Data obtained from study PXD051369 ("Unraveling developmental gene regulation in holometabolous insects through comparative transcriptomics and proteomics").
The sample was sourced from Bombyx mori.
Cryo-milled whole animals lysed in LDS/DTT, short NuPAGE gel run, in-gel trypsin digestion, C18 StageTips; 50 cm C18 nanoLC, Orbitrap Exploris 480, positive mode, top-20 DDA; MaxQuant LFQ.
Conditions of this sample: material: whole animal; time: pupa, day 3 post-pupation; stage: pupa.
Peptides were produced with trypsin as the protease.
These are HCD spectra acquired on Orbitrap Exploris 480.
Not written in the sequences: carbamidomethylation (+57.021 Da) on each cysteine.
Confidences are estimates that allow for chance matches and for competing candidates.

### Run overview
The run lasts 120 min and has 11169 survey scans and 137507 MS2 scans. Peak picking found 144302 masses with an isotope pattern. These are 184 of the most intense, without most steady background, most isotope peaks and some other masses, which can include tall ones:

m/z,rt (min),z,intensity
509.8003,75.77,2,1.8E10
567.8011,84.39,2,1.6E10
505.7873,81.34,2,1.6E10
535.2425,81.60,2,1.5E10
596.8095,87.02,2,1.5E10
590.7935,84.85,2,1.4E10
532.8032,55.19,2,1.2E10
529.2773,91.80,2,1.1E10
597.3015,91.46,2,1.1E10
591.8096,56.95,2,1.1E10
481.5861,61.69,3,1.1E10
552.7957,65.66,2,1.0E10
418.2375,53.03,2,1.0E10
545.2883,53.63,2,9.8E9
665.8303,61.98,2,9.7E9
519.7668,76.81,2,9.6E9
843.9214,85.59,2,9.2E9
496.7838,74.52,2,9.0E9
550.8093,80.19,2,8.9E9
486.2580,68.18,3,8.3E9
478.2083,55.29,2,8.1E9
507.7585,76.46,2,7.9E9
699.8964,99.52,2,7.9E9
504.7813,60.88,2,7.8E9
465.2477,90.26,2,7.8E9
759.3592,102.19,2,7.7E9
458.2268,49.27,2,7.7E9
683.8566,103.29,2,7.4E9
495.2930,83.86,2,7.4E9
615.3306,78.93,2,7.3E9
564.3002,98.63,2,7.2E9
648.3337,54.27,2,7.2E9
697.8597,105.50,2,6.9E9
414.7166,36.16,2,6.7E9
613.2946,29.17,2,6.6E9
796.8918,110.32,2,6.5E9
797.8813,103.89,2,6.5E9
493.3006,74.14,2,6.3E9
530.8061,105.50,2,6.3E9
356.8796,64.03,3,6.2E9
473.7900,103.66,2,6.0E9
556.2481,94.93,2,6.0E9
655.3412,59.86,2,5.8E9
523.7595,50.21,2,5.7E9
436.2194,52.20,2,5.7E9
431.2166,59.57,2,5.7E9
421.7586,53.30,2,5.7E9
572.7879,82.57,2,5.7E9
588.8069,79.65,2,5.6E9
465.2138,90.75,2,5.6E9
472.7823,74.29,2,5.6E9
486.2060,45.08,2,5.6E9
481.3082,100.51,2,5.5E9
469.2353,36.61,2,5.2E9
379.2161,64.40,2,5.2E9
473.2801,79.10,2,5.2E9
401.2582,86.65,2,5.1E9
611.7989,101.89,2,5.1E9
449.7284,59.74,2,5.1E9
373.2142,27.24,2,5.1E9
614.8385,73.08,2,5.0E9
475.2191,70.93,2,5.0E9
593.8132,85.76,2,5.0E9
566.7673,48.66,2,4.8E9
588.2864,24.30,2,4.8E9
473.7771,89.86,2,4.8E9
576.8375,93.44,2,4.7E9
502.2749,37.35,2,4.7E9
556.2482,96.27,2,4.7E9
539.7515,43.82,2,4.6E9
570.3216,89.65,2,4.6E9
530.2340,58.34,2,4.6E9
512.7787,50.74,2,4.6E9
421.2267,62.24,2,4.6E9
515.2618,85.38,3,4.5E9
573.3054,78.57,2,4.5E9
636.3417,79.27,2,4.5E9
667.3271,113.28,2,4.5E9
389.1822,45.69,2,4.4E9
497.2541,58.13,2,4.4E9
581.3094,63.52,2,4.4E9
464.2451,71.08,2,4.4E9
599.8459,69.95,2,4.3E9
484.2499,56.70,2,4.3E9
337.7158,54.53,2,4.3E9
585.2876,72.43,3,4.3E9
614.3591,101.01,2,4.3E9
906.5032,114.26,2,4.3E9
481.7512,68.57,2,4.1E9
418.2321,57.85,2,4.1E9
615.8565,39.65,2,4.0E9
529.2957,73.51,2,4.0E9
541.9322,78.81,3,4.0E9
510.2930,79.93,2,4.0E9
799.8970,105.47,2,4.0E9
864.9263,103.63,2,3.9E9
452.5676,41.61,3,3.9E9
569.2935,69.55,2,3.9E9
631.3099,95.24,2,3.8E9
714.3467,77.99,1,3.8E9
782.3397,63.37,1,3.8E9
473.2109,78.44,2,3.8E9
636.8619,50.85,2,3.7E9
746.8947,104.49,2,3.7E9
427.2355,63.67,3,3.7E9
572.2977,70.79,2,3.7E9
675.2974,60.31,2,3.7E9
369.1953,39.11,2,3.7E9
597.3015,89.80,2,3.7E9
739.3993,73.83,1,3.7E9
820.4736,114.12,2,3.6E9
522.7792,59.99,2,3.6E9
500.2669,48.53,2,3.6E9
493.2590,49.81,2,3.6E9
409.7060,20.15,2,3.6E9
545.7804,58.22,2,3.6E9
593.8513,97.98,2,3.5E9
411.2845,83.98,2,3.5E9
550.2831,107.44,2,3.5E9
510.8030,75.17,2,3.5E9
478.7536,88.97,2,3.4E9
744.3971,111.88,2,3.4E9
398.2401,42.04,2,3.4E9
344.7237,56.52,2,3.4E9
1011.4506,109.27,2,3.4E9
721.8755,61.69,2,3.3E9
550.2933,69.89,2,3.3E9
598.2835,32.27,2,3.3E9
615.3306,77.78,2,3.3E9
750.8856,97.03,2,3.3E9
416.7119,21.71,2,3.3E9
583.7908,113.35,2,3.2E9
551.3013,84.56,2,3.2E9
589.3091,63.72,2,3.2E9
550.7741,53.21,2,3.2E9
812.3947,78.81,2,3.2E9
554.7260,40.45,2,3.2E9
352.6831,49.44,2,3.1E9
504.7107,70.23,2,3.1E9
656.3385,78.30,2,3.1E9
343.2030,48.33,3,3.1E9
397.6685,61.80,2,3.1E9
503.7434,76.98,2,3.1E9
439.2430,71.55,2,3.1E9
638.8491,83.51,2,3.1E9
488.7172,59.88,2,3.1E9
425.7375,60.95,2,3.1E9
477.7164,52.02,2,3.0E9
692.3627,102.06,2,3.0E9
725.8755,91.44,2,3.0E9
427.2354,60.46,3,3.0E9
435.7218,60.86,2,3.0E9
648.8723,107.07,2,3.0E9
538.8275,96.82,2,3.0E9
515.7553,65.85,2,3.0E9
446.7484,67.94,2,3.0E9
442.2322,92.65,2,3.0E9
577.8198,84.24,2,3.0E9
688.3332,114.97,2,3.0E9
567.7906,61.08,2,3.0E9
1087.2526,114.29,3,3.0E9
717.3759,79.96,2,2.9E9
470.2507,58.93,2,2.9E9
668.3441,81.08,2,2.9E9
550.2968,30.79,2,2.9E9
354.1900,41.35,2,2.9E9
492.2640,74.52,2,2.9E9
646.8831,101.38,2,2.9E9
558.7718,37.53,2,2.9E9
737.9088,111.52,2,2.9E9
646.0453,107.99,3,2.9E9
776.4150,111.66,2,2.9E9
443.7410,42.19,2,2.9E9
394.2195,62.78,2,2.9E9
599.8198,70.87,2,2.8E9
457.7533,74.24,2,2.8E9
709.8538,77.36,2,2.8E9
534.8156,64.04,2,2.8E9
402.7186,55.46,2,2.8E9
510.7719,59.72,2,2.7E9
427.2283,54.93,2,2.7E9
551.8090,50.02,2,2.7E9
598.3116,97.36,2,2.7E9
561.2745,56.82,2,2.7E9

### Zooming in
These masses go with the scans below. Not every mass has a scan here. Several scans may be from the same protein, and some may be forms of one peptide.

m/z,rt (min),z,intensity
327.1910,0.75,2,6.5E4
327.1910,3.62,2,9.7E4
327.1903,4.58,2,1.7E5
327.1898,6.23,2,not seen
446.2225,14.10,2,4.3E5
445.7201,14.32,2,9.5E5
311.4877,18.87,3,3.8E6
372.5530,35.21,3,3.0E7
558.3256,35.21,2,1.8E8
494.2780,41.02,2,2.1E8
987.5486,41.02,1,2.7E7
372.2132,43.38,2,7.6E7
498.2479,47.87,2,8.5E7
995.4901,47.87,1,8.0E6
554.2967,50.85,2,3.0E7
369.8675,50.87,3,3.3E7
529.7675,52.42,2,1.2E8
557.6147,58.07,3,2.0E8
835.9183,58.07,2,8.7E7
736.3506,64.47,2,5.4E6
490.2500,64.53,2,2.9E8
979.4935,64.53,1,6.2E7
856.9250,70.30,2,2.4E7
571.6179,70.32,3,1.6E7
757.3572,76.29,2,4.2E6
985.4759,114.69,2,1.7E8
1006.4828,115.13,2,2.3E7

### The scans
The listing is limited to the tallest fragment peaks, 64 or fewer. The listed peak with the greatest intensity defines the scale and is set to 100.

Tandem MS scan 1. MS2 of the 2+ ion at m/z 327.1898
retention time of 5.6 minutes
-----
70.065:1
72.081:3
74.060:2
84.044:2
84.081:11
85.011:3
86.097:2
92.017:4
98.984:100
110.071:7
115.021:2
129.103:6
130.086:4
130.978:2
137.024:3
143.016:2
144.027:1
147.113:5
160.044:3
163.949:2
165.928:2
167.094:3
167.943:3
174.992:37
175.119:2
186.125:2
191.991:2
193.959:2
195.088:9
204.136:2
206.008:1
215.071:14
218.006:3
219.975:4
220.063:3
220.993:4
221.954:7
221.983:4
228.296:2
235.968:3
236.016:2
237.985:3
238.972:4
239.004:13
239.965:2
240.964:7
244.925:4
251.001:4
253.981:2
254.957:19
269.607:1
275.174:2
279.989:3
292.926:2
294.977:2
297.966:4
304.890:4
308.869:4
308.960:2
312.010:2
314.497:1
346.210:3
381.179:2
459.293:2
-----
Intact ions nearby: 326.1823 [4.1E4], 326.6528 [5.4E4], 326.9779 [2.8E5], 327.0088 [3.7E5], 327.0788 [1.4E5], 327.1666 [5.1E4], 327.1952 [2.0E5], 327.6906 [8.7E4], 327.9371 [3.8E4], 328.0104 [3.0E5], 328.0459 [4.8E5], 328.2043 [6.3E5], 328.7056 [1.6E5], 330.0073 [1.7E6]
Peak labels:
  84.081 Imm-K-NH3
  86.097 Imm-L/I
  110.071 Imm-H
  129.103 y1-H2O
  130.086 y1-NH3
  147.113 y1
  167.094 a2
  186.125 y2-H2O
  195.088 b2
  204.136 y2
  275.174 y3
  346.210 y4
  459.293 y5
Candidate sequences:
1) GHIAAGK | moderate
From: glutathione transferase (692631, Q7Z1E3), if the peptide is right

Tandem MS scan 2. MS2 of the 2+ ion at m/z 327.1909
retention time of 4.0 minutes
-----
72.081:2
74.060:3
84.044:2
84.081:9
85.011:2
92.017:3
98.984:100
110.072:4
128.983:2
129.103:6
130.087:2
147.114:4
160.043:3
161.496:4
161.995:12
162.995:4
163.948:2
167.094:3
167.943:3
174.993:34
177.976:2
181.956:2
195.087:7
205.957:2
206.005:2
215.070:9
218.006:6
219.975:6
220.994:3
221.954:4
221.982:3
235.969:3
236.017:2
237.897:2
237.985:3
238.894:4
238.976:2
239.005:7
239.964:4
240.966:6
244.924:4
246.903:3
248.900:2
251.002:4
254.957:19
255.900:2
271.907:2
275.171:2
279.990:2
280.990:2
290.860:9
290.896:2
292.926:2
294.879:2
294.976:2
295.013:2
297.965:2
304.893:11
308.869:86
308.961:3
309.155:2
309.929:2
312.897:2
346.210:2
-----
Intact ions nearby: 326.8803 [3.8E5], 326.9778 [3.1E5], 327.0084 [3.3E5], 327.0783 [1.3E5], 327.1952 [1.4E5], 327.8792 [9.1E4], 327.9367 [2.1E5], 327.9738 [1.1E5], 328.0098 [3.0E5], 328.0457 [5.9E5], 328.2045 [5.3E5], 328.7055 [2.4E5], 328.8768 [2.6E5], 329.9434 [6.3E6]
Peak labels:
  84.081 Imm-K-NH3
  110.072 Imm-H
  129.103 y1-H2O
  130.087 y1-NH3
  147.114 y1
  167.094 a2
  195.087 b2
  275.171 y3
  346.210 y4
Candidate sequences:
1) GHIAAGK | weak
From: glutathione transferase (692631, Q7Z1E3), if the peptide is right

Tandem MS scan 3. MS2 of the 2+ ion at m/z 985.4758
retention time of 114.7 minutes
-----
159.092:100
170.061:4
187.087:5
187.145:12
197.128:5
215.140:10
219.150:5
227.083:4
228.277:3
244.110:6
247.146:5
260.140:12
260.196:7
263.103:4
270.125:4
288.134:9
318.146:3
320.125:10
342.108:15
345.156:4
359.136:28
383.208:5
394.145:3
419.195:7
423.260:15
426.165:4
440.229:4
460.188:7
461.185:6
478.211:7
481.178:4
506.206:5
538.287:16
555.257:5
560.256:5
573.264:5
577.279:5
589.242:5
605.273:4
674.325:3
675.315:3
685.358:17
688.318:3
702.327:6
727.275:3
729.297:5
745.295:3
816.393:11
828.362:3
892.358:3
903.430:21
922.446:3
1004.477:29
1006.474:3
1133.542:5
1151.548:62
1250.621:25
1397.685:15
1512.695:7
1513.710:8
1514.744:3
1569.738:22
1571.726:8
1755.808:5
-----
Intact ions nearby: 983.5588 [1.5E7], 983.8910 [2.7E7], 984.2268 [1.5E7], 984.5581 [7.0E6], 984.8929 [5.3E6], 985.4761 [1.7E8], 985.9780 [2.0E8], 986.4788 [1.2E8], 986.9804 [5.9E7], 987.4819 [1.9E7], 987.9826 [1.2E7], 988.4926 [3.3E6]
Peak labels:
  159.092 Imm-W
  187.145 a2
  197.128 b2-H2O
  215.140 b2
  219.150 internal FV-CO
  244.110 internal WG
  247.146 internal FV
  260.140 internal TW-CO
  260.196 y2
  263.103 internal DF
  270.125 internal TW-H2O
  288.134 internal TW
  320.125 internal GDF
  345.156 internal TWG
  359.136 internal WGD
  383.208 b3-H2O
  394.145 internal MFD
  419.195 internal GDFV
  423.260 y3
  426.165 internal FDY
  440.229 b4-H2O
  481.178 internal SMFD
  506.206 internal WGDF
  538.287 y4
  555.257 b5-H2O
  573.264 b5
  685.358 y5
  702.327 b6-H2O
  816.393 y6
  903.430 y7
  1004.477 y8
  1133.542 y9-H2O
  1151.548 y9
  1250.621 y10
  1397.685 y11
  1512.695 y12
  1513.710 y12 M+1
  1569.738 y13
  1755.808 y14
Candidate sequences:
1) LTWGDFVFTSMFDYLK | very strong
From: glutathione transferase (692631, Q7Z1E3)

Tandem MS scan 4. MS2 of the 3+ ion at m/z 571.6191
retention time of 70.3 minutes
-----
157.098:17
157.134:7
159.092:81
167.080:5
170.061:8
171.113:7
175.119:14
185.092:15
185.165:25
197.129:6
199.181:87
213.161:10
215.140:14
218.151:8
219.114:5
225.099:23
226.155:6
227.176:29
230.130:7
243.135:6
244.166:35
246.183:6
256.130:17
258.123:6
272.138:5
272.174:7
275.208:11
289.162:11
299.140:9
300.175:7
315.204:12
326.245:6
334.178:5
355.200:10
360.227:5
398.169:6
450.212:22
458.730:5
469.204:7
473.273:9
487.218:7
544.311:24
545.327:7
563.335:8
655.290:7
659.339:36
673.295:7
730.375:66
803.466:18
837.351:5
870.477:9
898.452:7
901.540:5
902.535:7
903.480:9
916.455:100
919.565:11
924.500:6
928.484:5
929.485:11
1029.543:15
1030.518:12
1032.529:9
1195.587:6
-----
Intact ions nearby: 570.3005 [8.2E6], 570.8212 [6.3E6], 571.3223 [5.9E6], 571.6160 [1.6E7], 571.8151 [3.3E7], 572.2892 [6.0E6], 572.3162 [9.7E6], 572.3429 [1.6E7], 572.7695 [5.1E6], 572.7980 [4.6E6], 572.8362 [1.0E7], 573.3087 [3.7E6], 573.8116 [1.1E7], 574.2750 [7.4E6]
Peak labels:
  157.098 a2
  167.080 b2-H2O
  185.092 b2
  218.151 y2
  256.130 b3
  355.200 b4
  903.480 y8
  1032.529 y9
  1195.587 y10
Candidate sequences:
1) [Acetyl]-AAAVYYEADEELKAK | very weak
From: glutathione transferase (692631, Q7Z1E3), if the peptide is right

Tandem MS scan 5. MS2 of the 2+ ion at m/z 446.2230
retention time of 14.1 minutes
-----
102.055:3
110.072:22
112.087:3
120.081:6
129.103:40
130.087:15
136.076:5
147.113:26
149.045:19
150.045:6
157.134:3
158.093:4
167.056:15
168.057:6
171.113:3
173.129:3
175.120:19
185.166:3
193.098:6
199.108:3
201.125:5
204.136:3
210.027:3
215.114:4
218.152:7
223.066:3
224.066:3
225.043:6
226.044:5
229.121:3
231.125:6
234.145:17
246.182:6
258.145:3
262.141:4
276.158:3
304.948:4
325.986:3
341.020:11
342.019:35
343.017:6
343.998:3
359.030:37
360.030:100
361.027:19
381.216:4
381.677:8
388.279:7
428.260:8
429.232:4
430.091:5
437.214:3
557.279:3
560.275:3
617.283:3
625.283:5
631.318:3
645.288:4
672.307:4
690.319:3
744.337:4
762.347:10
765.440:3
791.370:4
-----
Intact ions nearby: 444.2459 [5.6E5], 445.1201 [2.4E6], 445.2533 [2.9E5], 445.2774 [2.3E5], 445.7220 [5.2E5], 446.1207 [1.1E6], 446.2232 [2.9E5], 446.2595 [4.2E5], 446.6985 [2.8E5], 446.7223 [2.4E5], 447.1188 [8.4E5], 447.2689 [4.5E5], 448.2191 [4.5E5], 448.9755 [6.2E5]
Peak labels:
  102.055 Imm-E
  110.072 Imm-H
  120.081 Imm-F
  129.103 y1-H2O
  130.087 y1-NH3
  147.113 y1
  234.145 y2
  381.216 y3
  381.677 y6 2+
  437.214 prec-NH3 2+
  625.283 y5
  744.337 b6
  762.347 y6
Candidate sequences:
1) KHEDFSK via the M+1 peak | very strong
From: glutathione transferase (692631, Q7Z1E3)

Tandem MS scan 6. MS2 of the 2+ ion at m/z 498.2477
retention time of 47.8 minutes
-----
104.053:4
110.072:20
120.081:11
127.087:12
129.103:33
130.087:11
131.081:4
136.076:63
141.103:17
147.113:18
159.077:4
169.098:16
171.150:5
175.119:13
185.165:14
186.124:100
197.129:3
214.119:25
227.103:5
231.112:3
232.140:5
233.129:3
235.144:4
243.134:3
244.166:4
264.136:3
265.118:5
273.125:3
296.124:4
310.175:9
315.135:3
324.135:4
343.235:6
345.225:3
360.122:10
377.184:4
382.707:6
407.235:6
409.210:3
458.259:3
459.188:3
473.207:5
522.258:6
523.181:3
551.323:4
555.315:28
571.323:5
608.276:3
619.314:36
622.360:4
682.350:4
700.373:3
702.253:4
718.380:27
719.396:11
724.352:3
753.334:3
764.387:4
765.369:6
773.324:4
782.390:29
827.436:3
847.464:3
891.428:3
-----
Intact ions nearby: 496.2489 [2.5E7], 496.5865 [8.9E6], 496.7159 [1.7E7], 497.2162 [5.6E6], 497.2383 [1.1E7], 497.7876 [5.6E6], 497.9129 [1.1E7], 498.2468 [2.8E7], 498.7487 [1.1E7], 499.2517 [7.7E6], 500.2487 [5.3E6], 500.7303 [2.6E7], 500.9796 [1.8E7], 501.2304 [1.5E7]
Peak labels:
  104.053 Imm-M
  129.103 y1-H2O
  130.087 y1-NH3
  136.076 Imm-Y
  147.113 y1
  186.124 a2
  214.119 b2
  343.235 y3-CH4SO
  360.122 internal PDM[Oxidation]
  377.184 b3
  407.235 y3
  458.259 y4-CH4SO
  473.207 internal PDM[Oxidation]L
  522.258 y4
  555.315 y5-CH4SO
  619.314 y5
  718.380 y6-CH4SO
  782.390 y6
Candidate sequences:
1) NVYPDM[Oxidation]LK | very strong
From: glutathione transferase (692631, Q7Z1E3)

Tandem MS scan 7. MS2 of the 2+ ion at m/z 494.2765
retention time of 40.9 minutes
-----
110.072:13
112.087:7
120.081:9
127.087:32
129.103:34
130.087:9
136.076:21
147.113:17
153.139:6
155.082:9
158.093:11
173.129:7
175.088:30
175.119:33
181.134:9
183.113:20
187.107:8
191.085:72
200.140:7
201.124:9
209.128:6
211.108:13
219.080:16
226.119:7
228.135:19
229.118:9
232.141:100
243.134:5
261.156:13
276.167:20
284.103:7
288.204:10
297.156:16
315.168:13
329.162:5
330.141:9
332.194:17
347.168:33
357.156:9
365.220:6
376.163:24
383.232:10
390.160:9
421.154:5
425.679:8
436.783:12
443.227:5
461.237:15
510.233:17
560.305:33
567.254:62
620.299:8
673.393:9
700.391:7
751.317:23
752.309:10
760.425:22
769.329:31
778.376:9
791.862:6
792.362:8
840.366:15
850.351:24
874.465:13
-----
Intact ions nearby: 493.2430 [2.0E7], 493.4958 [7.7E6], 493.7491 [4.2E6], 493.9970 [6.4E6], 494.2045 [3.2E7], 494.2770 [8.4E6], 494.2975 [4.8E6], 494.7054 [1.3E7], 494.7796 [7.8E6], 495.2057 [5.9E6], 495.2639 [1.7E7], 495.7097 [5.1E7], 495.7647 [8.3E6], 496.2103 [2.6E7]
Peak labels:
  129.103 y1-H2O
  130.087 y1-NH3
  147.113 y1
  200.140 a2
  211.108 b2-NH3
  228.135 b2
  261.156 y2
  297.156 b3-H2O
  315.168 b3
  332.194 y3
  443.227 y4-H2O
  461.237 y4
  560.305 y5
  673.393 y6
  760.425 y7
  874.465 y8
Candidate sequences:
1) LNSIVEANK | very strong
From: glutathione transferase (692631, Q7Z1E3)

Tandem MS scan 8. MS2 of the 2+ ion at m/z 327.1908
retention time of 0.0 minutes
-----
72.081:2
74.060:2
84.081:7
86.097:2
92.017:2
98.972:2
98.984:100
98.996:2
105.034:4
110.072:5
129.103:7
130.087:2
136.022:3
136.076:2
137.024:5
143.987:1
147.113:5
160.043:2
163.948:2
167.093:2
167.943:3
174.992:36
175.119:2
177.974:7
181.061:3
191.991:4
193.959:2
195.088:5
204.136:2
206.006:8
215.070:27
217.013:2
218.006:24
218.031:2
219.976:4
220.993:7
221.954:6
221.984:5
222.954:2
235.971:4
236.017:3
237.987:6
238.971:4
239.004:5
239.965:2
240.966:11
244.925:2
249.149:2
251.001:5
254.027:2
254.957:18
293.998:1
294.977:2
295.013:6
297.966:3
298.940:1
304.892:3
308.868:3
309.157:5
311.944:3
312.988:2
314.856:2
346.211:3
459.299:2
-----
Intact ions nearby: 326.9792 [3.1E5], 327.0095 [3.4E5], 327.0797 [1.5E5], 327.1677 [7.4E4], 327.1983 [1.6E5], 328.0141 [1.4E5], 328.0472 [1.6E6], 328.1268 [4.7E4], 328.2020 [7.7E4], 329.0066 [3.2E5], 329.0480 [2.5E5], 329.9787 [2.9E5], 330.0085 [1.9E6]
Peak labels:
  84.081 Imm-K-NH3
  86.097 Imm-L/I
  110.072 Imm-H
  129.103 y1-H2O
  130.087 y1-NH3
  147.113 y1
  167.093 a2
  195.088 b2
  204.136 y2
  346.211 y4
  459.299 y5
Candidate sequences:
1) GHIAAGK | very weak
From: glutathione transferase (692631, Q7Z1E3), if the peptide is right

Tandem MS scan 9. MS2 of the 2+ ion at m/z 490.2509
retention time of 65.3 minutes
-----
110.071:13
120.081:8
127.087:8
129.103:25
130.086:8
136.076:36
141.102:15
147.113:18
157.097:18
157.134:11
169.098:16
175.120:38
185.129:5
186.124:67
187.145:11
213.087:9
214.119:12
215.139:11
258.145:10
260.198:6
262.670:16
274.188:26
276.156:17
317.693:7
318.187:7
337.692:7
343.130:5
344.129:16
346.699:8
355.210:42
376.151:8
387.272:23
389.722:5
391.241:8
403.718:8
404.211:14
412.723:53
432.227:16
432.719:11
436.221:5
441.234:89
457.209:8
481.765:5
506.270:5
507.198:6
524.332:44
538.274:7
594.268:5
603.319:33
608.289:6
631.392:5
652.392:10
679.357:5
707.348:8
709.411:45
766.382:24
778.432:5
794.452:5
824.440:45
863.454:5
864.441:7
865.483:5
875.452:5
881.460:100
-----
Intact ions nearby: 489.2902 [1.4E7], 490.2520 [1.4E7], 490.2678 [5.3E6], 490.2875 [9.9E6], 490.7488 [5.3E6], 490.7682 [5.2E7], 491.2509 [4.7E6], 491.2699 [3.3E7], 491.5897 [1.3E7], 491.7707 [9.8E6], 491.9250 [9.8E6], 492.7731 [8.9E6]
Compared with scan 6, this peptide measures about 15.99 Da lighter. The peaks in common include scan 6's b2 and y1. Shifted by that mass: scan 6's y3 to 391.241, y4 to 506.270, y5 to 603.319, y6 to 766.382.
Peak labels:
  129.103 y1-H2O
  130.086 y1-NH3
  136.076 Imm-Y
  147.113 y1
  186.124 a2
  214.119 b2
  260.198 y2
  344.129 internal PDM
  376.151 internal YPD
  391.241 y3
  457.209 b4-NH3
  506.270 y4
  603.319 y5
  766.382 y6
Candidate sequences:
1) NVYPDMLK | very strong
From: glutathione transferase (692631, Q7Z1E3)

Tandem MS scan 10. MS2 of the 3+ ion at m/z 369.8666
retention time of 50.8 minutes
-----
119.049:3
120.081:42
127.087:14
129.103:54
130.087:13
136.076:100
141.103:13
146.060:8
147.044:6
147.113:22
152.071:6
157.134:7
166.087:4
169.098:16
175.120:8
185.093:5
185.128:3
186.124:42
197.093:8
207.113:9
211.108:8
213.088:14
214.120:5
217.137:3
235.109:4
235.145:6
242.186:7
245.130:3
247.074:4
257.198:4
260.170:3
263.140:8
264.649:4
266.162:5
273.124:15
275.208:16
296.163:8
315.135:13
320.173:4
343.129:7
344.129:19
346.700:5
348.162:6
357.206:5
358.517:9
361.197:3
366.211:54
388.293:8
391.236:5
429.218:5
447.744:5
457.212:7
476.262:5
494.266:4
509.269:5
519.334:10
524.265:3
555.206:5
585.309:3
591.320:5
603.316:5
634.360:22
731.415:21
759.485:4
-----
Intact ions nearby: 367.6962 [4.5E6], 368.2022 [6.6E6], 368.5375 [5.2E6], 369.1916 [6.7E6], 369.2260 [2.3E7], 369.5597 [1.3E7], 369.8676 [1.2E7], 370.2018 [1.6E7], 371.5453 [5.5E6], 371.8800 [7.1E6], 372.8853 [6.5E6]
Against scan 9, the neutral mass is about 128.09 Da heavier. Shared peaks include scan 9's b2 and y1. Moved by the same mass: that scan's y2 to 388.293 (y3 here), y3 to 519.334 (y4 here), y4 to 634.360 (y5 here), y5 to 731.415 (y6 here).
Peak labels:
  129.103 y1-H2O
  130.087 y1-NH3
  136.076 Imm-Y
  147.113 y1
  185.093 internal PD-CO
  186.124 a2
  197.093 b2-NH3
  213.088 internal PD
  214.120 b2
  217.137 internal ML-CO
  235.145 internal VY-CO
  242.186 internal LK
  245.130 internal ML
  247.074 internal DM
  257.198 y2-H2O
  260.170 y4 2+
  263.140 internal VY
  275.208 y2
  344.129 internal PDM
  357.206 y6-H2O 2+
  366.211 y6 2+
  388.293 y3
  447.744 y7 2+
  457.212 b4-NH3
  519.334 y4
  585.309 internal PDMLK
  634.360 y5
  731.415 y6
Candidate sequences:
1) NVYPDMLKK | very strong
From: glutathione transferase (692631, Q7Z1E3)

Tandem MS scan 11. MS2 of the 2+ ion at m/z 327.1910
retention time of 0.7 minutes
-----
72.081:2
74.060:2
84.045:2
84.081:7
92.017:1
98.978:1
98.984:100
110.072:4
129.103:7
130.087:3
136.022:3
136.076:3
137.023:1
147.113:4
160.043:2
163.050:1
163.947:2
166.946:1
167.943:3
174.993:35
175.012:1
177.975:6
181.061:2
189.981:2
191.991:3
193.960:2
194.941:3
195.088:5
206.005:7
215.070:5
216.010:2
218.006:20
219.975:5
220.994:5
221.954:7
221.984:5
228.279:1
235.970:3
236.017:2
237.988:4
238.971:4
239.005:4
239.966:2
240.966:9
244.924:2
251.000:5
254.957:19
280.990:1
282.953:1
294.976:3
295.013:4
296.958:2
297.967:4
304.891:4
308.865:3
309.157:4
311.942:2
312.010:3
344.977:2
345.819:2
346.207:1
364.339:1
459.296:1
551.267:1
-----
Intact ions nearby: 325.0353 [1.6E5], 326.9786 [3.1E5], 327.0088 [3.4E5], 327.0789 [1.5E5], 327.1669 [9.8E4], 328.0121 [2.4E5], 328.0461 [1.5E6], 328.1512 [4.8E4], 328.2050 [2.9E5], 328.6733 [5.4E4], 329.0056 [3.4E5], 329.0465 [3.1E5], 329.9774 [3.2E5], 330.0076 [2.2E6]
Peak labels: none
Candidate sequences: unidentified

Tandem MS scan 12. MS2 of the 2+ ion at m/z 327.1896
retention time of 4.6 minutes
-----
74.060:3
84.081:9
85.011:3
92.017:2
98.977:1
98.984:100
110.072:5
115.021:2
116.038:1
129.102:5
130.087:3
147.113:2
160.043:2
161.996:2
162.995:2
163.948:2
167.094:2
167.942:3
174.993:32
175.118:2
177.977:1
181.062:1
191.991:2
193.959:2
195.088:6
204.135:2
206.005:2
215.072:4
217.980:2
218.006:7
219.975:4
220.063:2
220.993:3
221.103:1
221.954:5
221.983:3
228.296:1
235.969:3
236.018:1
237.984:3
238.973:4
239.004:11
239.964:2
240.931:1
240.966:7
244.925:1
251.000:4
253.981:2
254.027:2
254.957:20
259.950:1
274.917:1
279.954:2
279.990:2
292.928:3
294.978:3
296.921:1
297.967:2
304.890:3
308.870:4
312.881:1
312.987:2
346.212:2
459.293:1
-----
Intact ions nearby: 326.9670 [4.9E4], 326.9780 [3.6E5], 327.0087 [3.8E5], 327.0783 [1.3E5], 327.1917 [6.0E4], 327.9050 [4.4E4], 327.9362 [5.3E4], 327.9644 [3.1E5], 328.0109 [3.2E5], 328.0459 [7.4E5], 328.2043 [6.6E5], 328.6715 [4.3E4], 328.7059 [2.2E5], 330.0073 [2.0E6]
Peak labels:
  84.081 Imm-K-NH3
  110.072 Imm-H
  129.102 y1-H2O
  130.087 y1-NH3
  147.113 y1
  167.094 a2
  195.088 b2
  204.135 y2
  346.212 y4
  459.293 y5
Candidate sequences:
1) GHIAAGK | weak
From: glutathione transferase (692631, Q7Z1E3), if the peptide is right

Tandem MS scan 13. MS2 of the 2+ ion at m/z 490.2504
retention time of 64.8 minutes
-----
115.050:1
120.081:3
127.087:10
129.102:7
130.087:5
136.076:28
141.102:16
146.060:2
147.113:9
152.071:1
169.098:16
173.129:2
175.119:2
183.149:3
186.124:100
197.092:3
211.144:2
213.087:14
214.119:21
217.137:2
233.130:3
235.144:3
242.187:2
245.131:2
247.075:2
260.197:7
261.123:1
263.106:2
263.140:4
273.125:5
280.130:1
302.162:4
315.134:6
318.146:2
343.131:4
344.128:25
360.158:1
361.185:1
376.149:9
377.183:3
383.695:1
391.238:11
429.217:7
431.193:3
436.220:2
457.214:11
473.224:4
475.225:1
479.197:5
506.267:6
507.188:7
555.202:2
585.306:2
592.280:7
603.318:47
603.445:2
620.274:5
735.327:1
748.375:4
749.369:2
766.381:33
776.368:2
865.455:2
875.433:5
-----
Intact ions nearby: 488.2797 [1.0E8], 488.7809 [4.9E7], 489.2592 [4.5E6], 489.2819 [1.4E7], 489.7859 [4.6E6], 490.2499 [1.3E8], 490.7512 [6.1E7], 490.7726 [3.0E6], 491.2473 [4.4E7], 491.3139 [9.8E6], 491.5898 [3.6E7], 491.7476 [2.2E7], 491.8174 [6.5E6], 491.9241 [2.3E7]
The same precursor as scan 9. Recurring here: that scan's b2, y1, y2, y3, y4, y5 and y6.
Peak labels:
  129.102 y1-H2O
  130.087 y1-NH3
  136.076 Imm-Y
  147.113 y1
  186.124 a2
  197.092 b2-NH3
  213.087 internal PD
  214.119 b2
  217.137 internal ML-CO
  233.130 internal YP-CO
  235.144 internal VY-CO
  242.187 y2-H2O
  245.131 internal ML
  247.075 internal DM
  260.197 y2
  261.123 internal YP
  263.140 internal VY
  302.162 y5 2+
  344.128 internal PDM
  360.158 b3-NH3
  376.149 internal YPD
  377.183 b3
  383.695 y6 2+
  391.238 y3
  457.214 b4-NH3
  506.267 y4
  507.188 internal YPDM
  585.306 y5-H2O
  603.318 y5
  748.375 y6-H2O
  766.381 y6
  865.455 y7
Candidate sequences:
1) NVYPDMLK | very strong
From: glutathione transferase (692631, Q7Z1E3)

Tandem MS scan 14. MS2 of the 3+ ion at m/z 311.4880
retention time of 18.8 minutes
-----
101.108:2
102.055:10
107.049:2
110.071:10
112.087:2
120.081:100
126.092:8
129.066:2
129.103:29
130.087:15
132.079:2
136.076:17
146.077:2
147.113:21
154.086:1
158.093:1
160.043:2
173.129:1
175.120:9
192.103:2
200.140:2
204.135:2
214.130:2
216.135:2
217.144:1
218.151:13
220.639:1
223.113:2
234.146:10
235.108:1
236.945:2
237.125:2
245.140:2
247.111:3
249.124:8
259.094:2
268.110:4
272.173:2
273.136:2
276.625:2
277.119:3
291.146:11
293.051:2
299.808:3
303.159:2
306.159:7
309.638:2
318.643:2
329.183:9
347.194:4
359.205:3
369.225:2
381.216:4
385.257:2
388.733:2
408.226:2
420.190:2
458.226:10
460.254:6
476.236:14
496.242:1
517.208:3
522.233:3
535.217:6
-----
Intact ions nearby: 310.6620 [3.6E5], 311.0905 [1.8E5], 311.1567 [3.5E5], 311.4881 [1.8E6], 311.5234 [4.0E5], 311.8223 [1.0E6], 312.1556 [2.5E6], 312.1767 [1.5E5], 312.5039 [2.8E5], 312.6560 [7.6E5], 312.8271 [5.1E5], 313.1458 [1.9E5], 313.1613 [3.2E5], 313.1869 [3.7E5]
Peak labels:
  101.108 Imm-K
  102.055 Imm-E
  110.071 Imm-H
  120.081 Imm-F
  129.103 y1-H2O
  130.087 y1-NH3
  146.077 b2-NH3 2+
  147.113 y1
  216.135 y2-H2O
  234.146 y2
  235.108 internal FS
  268.110 b4-NH3 2+
  276.625 b4 2+
  291.146 b2-NH3
  381.216 y3
  420.190 b3-NH3
  496.242 y4
  535.217 b4-NH3
Candidate sequences:
1) [Acetyl]-KHEDFSK | strong
From: glutathione transferase (692631, Q7Z1E3)

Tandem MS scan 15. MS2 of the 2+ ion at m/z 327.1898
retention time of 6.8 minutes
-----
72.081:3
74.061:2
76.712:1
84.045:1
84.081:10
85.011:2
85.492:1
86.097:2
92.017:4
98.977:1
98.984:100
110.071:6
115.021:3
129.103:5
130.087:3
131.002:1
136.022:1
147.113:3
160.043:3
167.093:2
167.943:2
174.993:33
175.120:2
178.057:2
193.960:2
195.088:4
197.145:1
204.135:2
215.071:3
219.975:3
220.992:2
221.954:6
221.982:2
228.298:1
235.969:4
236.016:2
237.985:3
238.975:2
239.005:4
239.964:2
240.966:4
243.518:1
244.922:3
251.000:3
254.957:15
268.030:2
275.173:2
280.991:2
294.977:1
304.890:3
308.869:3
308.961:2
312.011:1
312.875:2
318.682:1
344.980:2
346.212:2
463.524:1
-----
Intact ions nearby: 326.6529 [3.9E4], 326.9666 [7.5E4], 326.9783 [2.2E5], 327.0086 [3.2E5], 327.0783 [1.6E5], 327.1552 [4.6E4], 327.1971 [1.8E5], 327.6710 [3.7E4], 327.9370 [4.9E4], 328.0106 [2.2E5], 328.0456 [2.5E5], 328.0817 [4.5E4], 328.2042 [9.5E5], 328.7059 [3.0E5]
Peak labels:
  84.081 Imm-K-NH3
  86.097 Imm-L/I
  110.071 Imm-H
  129.103 y1-H2O
  130.087 y1-NH3
  147.113 y1
  167.093 a2
  195.088 b2
  204.135 y2
  275.173 y3
  346.212 y4
Candidate sequences:
1) GHIAAGK | moderate
From: glutathione transferase (692631, Q7Z1E3), if the peptide is right

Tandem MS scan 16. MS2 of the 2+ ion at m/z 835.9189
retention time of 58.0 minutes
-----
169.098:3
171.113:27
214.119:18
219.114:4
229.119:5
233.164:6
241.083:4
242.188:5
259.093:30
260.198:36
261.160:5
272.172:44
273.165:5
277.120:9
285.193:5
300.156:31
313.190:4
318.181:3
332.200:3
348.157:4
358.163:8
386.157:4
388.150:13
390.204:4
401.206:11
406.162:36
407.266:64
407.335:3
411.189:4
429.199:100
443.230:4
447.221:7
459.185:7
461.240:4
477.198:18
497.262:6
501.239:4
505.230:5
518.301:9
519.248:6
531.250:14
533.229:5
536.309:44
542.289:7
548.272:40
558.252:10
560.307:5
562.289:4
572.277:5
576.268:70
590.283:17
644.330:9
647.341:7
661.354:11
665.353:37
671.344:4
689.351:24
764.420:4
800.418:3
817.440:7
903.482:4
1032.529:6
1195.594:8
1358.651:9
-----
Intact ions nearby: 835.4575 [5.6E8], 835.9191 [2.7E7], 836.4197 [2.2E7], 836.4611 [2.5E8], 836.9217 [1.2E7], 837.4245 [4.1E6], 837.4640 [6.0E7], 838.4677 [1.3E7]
Peak labels:
  214.119 b3
  285.193 a4
  313.190 b4
  903.482 y8
  1032.529 y9
  1195.594 y10
  1358.651 y11
Candidate sequences:
1) AAAVYYEADEELKAK | strong
From: glutathione transferase (692631, Q7Z1E3)

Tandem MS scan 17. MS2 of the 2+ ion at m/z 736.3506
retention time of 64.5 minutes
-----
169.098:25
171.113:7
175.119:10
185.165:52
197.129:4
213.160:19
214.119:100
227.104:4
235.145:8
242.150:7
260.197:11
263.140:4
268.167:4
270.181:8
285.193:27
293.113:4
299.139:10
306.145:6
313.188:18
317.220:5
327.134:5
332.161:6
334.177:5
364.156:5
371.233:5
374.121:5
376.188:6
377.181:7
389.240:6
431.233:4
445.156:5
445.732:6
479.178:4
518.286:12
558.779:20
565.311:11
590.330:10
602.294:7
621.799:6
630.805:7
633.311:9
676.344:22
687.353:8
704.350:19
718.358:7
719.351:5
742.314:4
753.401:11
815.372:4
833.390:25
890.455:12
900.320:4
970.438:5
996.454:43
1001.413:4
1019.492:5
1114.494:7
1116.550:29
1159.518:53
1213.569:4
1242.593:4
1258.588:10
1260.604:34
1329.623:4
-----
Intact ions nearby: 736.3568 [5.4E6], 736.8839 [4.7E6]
Against scan 16, the neutral mass is about 199.14 Da lighter. The peaks in common include scan 16's b3 and b4. Moved by the same mass: scan 16's y8 to 704.350 (y6 here), y9 to 833.390 (y7 here), y10 to 996.454 (y8 here), y11 to 1159.518 (y9 here).
Peak labels:
  214.119 b3
  242.150 internal AAV
  260.197 y2
  285.193 a4
  313.188 b4
  334.177 internal AVY
  371.233 y3-H2O
  374.121 internal DEE
  389.240 y3
  445.156 internal EADE
  479.178 internal YEAD
  518.286 y4
  633.311 y5
  704.350 y6
  815.372 y7-H2O
  833.390 y7
  996.454 y8
  1159.518 y9
  1258.588 y10
  1329.623 y11
Candidate sequences:
1) AAAVYYEADEELK | very strong
From: glutathione transferase (692631, Q7Z1E3)

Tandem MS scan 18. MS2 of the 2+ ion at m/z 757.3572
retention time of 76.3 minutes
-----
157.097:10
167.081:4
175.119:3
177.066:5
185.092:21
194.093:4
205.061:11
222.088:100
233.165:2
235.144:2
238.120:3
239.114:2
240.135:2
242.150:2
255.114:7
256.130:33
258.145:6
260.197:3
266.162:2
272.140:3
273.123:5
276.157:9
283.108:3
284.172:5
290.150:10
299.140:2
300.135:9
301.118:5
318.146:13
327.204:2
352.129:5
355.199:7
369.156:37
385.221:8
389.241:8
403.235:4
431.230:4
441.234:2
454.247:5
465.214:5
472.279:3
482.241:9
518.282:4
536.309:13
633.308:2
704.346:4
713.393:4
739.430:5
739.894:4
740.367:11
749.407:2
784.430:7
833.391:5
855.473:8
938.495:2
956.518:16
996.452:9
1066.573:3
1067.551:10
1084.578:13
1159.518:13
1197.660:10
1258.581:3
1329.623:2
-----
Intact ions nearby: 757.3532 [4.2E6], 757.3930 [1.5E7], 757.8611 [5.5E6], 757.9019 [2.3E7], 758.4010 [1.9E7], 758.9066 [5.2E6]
Compared with scan 17, the neutral mass is about 42.01 Da heavier. Recurring here: scan 17's y4, y5, y6, y7, y8, y9, y10 and y11. Moved by the same mass: that scan's b3 to 256.130, b4 to 355.199.
Peak labels:
  157.097 a2
  167.081 b2-H2O
  185.092 b2
  238.120 b3-H2O
  242.150 internal AAV
  256.130 b3
  260.197 y2
  327.204 a4
  355.199 b4
  389.241 y3
  518.282 y4
  633.308 y5
  704.346 y6
  833.391 y7
  996.452 y8
  1159.518 y9
  1258.581 y10
  1329.623 y11
Candidate sequences:
1) [Acetyl]-AAAVYYEADEELK | moderate
From: glutathione transferase (692631, Q7Z1E3), if the peptide is right

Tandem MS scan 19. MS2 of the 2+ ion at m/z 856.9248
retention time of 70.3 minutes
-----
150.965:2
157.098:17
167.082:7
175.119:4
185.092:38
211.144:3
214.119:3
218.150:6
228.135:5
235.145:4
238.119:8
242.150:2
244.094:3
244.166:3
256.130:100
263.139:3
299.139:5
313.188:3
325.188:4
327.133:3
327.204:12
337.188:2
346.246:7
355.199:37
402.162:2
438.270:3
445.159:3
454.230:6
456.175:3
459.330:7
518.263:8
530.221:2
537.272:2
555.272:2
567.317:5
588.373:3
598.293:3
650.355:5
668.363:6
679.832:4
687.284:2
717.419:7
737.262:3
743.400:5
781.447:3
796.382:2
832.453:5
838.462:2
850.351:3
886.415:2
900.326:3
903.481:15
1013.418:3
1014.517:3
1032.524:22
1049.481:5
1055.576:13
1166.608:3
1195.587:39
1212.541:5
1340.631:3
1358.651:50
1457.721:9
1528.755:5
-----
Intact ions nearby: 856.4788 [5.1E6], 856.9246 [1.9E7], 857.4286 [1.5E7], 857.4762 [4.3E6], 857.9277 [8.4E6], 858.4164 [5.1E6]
Compared with scan 16, this peptide measures about 42.01 Da heavier. Shared peaks include scan 16's y8, y9, y10 and y11. Shifted by that mass: that scan's b3 to 256.130, b4 to 355.199.
Peak labels:
  157.098 a2
  167.082 b2-H2O
  185.092 b2
  218.150 y2
  228.135 a3
  235.145 internal VY-CO
  238.119 b3-H2O
  242.150 internal AAV
  256.130 b3
  263.139 internal VY
  299.139 internal YY-CO
  327.133 internal YY
  327.204 a4
  337.188 b4-H2O
  346.246 y3
  355.199 b4
  445.159 internal EADE
  456.175 internal YYE
  459.330 y4
  518.263 b5
  588.373 y5
  598.293 y10 2+
  679.832 y11 2+
  717.419 y6
  903.481 y8
  1014.517 y9-H2O
  1032.524 y9
  1195.587 y10
  1340.631 y11-H2O
  1358.651 y11
  1457.721 y12
  1528.755 y13
Candidate sequences:
1) [Acetyl]-AAAVYYEADEELKAK | strong
From: glutathione transferase (692631, Q7Z1E3)

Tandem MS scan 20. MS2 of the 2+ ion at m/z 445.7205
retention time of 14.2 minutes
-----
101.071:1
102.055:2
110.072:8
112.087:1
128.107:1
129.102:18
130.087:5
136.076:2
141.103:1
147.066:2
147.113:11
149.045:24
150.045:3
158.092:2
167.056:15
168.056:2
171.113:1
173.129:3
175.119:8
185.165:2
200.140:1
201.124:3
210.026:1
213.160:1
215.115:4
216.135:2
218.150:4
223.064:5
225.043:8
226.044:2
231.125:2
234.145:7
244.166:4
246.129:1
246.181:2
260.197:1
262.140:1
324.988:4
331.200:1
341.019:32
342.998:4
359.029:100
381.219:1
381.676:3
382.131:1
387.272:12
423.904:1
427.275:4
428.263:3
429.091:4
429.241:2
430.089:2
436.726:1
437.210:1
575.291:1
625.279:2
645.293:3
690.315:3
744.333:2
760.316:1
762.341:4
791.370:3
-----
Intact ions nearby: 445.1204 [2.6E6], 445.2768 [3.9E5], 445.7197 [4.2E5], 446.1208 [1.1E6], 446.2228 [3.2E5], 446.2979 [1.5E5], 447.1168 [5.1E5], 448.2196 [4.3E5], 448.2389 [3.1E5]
Relative to scan 14, this peptide measures about 42.02 Da lighter. Shared peaks include that scan's y1, y2 and y3.
Peak labels:
  102.055 Imm-E
  110.072 Imm-H
  129.102 y1-H2O
  130.087 y1-NH3
  147.113 y1
  216.135 y2-H2O
  234.145 y2
  381.219 y3
  381.676 y6 2+
  437.210 prec-NH3 2+
  625.279 y5
  744.333 b6
  762.341 y6
Candidate sequences:
1) KHEDFSK | moderate
From: glutathione transferase (692631, Q7Z1E3), if the peptide is right

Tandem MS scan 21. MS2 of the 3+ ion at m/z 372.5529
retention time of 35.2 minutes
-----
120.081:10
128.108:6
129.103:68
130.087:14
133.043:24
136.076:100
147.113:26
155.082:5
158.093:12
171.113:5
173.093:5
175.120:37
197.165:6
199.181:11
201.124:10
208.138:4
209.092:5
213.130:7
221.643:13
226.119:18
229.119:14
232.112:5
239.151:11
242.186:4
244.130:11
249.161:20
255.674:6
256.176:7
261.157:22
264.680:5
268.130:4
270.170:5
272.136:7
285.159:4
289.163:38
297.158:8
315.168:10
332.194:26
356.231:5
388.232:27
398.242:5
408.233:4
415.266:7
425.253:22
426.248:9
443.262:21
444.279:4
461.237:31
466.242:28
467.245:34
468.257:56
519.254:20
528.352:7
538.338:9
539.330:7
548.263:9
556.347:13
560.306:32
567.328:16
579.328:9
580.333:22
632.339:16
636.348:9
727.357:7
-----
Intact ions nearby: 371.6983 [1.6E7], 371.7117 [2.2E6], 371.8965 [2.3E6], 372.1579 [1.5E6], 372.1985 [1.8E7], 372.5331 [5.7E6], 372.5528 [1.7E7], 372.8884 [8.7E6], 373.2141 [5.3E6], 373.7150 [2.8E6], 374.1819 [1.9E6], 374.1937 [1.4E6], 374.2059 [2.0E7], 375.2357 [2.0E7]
Compared with scan 7, this peptide measures about 128.10 Da heavier. Shared peaks include that scan's y1, y2, y3, y4 and y5. Shifted by that mass: scan 7's b2 to 356.231 (b3 here), b3 to 443.262 (b4 here).
Peak labels:
  129.103 y1-H2O
  130.087 y1-NH3
  147.113 y1
  213.130 b4-H2O 2+
  242.186 b2
  244.130 y2-NH3
  261.157 y2
  315.168 y3-NH3
  332.194 y3
  356.231 b3
  415.266 a4
  425.253 b4-H2O
  443.262 b4
  461.237 y4
  528.352 a5
  538.338 b5-H2O
  556.347 b5
  560.306 y5
Candidate sequences:
1) KLNSIVEANK | very strong
From: glutathione transferase (692631, Q7Z1E3)
Likely co-fragmented peptide: VRPDVCVGGR (3+), giving y1 175.120, b2 256.176, y3 289.163, y4 388.232, b4 468.257, y5 548.263, b5 567.328, b6 727.357

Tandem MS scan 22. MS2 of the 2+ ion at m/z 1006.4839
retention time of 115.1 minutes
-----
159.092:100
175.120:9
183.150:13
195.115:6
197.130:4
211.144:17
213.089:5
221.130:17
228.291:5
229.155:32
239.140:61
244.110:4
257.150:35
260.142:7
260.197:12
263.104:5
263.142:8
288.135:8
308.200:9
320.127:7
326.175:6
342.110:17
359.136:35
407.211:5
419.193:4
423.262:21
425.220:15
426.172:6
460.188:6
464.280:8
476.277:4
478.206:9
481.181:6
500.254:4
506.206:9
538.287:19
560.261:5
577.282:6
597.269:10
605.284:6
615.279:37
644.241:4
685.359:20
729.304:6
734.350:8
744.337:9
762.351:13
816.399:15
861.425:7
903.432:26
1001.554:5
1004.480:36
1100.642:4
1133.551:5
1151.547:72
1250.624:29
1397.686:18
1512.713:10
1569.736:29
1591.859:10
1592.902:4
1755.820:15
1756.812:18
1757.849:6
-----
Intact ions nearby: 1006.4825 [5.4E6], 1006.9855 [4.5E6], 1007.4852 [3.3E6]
Against scan 3, the neutral mass is about 42.02 Da heavier. Recurring here: that scan's y7, y8, y9, y10, y11, y12, y13 and y14. Moved by the same mass: scan 3's b2 to 257.150, b5 to 615.279.
Peak labels:
  159.092 Imm-W
  229.155 a2
  239.140 b2-H2O
  244.110 internal WG
  257.150 b2
  260.142 internal TW-CO
  260.197 y2
  263.104 internal DF
  288.135 internal TW
  320.127 internal GDF
  359.136 internal WGD
  419.193 internal GDFV
  423.262 y3
  425.220 b3-H2O
  460.188 internal TWGD
  500.254 b4
  506.206 internal WGDF
  538.287 y4
  597.269 b5-H2O
  615.279 b5
  685.359 y5
  734.350 a6
  744.337 b6-H2O
  762.351 b6
  816.399 y6
  861.425 b7
  903.432 y7
  1004.480 y8
  1151.547 y9
  1250.624 y10
  1397.686 y11
  1512.713 y12
  1569.736 y13
  1755.820 y14
  1756.812 y14 M+1
Candidate sequences:
1) [Acetyl]-LTWGDFVFTSMFDYLK | strong
From: glutathione transferase (692631, Q7Z1E3)

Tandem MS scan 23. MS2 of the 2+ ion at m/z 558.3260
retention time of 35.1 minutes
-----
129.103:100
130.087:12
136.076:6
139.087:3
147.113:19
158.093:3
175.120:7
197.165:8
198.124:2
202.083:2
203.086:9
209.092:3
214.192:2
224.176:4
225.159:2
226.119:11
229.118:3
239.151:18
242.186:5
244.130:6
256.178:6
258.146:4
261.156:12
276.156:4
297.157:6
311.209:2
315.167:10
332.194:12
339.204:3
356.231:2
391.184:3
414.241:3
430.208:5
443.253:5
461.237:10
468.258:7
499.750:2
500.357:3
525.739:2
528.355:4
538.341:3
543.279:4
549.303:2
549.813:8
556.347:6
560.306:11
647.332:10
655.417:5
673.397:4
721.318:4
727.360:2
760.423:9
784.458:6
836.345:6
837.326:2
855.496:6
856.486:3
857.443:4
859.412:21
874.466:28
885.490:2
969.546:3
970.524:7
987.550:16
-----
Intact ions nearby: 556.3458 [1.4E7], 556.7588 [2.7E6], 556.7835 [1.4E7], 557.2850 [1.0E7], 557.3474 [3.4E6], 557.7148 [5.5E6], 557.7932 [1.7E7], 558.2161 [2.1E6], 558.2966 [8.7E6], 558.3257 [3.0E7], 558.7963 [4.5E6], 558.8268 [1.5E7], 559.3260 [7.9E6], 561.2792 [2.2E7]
The same neutral mass as scan 21, in a different charge state and at about the same time. The peaks in common include that scan's b2, b3, b5, y1, y2, y3, y4 and y5.
Peak labels:
  129.103 y1-H2O
  130.087 y1-NH3
  147.113 y1
  202.083 internal NS
  214.192 a2
  224.176 b2-H2O
  225.159 b2-NH3
  229.118 internal VE
  242.186 b2
  244.130 y2-NH3
  261.156 y2
  315.167 y3-NH3
  332.194 y3
  339.204 b3-NH3
  356.231 b3
  461.237 y4
  528.355 a5
  538.341 b5-H2O
  543.279 y5-NH3
  549.813 prec-NH3 2+
  556.347 b5
  560.306 y5
  655.417 b6
  760.423 y7
  784.458 b7
  855.496 b8
  857.443 y8-NH3
  874.466 y8
  969.546 b9
  970.524 y9-NH3
  987.550 y9
Candidate sequences:
1) KLNSIVEANK | very strong
From: glutathione transferase (692631, Q7Z1E3)
Likely co-fragmented peptide: VRPDVCVGGR (2+), giving y1 175.120, b2 256.178, b4 468.258, y6 647.332, b6 727.360, y8 859.412

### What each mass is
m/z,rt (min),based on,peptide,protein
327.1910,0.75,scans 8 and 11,GHIAAGK (only a guess),"glutathione transferase (Q7Z1E3), if the peptide is right"
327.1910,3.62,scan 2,GHIAAGK (only a guess),"glutathione transferase (Q7Z1E3), if the peptide is right"
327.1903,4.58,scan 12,GHIAAGK (only a guess),"glutathione transferase (Q7Z1E3), if the peptide is right"
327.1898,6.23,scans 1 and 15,GHIAAGK (uncertain),"glutathione transferase (Q7Z1E3), if the peptide is right"
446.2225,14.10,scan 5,KHEDFSK via the M+1 peak,glutathione transferase (Q7Z1E3)
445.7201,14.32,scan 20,KHEDFSK (uncertain),"glutathione transferase (Q7Z1E3), if the peptide is right"
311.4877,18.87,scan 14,[Acetyl]-KHEDFSK,glutathione transferase (Q7Z1E3)
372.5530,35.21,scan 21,KLNSIVEANK,glutathione transferase (Q7Z1E3)
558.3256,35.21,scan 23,KLNSIVEANK,glutathione transferase (Q7Z1E3)
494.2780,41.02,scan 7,LNSIVEANK,glutathione transferase (Q7Z1E3)
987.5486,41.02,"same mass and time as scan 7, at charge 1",LNSIVEANK,glutathione transferase (Q7Z1E3)
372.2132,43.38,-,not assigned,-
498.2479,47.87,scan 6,NVYPDM[Oxidation]LK,glutathione transferase (Q7Z1E3)
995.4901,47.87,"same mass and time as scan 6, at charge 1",NVYPDM[Oxidation]LK,glutathione transferase (Q7Z1E3)
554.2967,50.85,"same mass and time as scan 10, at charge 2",NVYPDMLKK,glutathione transferase (Q7Z1E3)
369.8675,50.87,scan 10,NVYPDMLKK,glutathione transferase (Q7Z1E3)
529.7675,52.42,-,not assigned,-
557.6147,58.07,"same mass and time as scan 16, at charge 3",AAAVYYEADEELKAK,glutathione transferase (Q7Z1E3)
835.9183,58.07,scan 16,AAAVYYEADEELKAK,glutathione transferase (Q7Z1E3)
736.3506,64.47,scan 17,AAAVYYEADEELK,glutathione transferase (Q7Z1E3)
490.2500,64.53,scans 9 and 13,NVYPDMLK,glutathione transferase (Q7Z1E3)
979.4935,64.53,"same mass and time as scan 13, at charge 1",NVYPDMLK,glutathione transferase (Q7Z1E3)
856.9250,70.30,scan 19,[Acetyl]-AAAVYYEADEELKAK,glutathione transferase (Q7Z1E3)
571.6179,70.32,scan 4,[Acetyl]-AAAVYYEADEELKAK (only a guess),"glutathione transferase (Q7Z1E3), if the peptide is right"
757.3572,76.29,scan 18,[Acetyl]-AAAVYYEADEELK (uncertain),"glutathione transferase (Q7Z1E3), if the peptide is right"
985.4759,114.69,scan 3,LTWGDFVFTSMFDYLK,glutathione transferase (Q7Z1E3)
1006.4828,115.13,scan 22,[Acetyl]-LTWGDFVFTSMFDYLK,glutathione transferase (Q7Z1E3)

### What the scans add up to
- Scans 3, 5, 6, 7, 9, 10, 13, 14, 16, 17, 19, 21, 22 and 23: 8 peptides of glutathione transferase (692631, Q7Z1E3). These scans cover residues 102-141 and 149-164 of its 206 residues. Scans 1, 2, 4, 8, 12, 15, 18 and 20 may belong here too.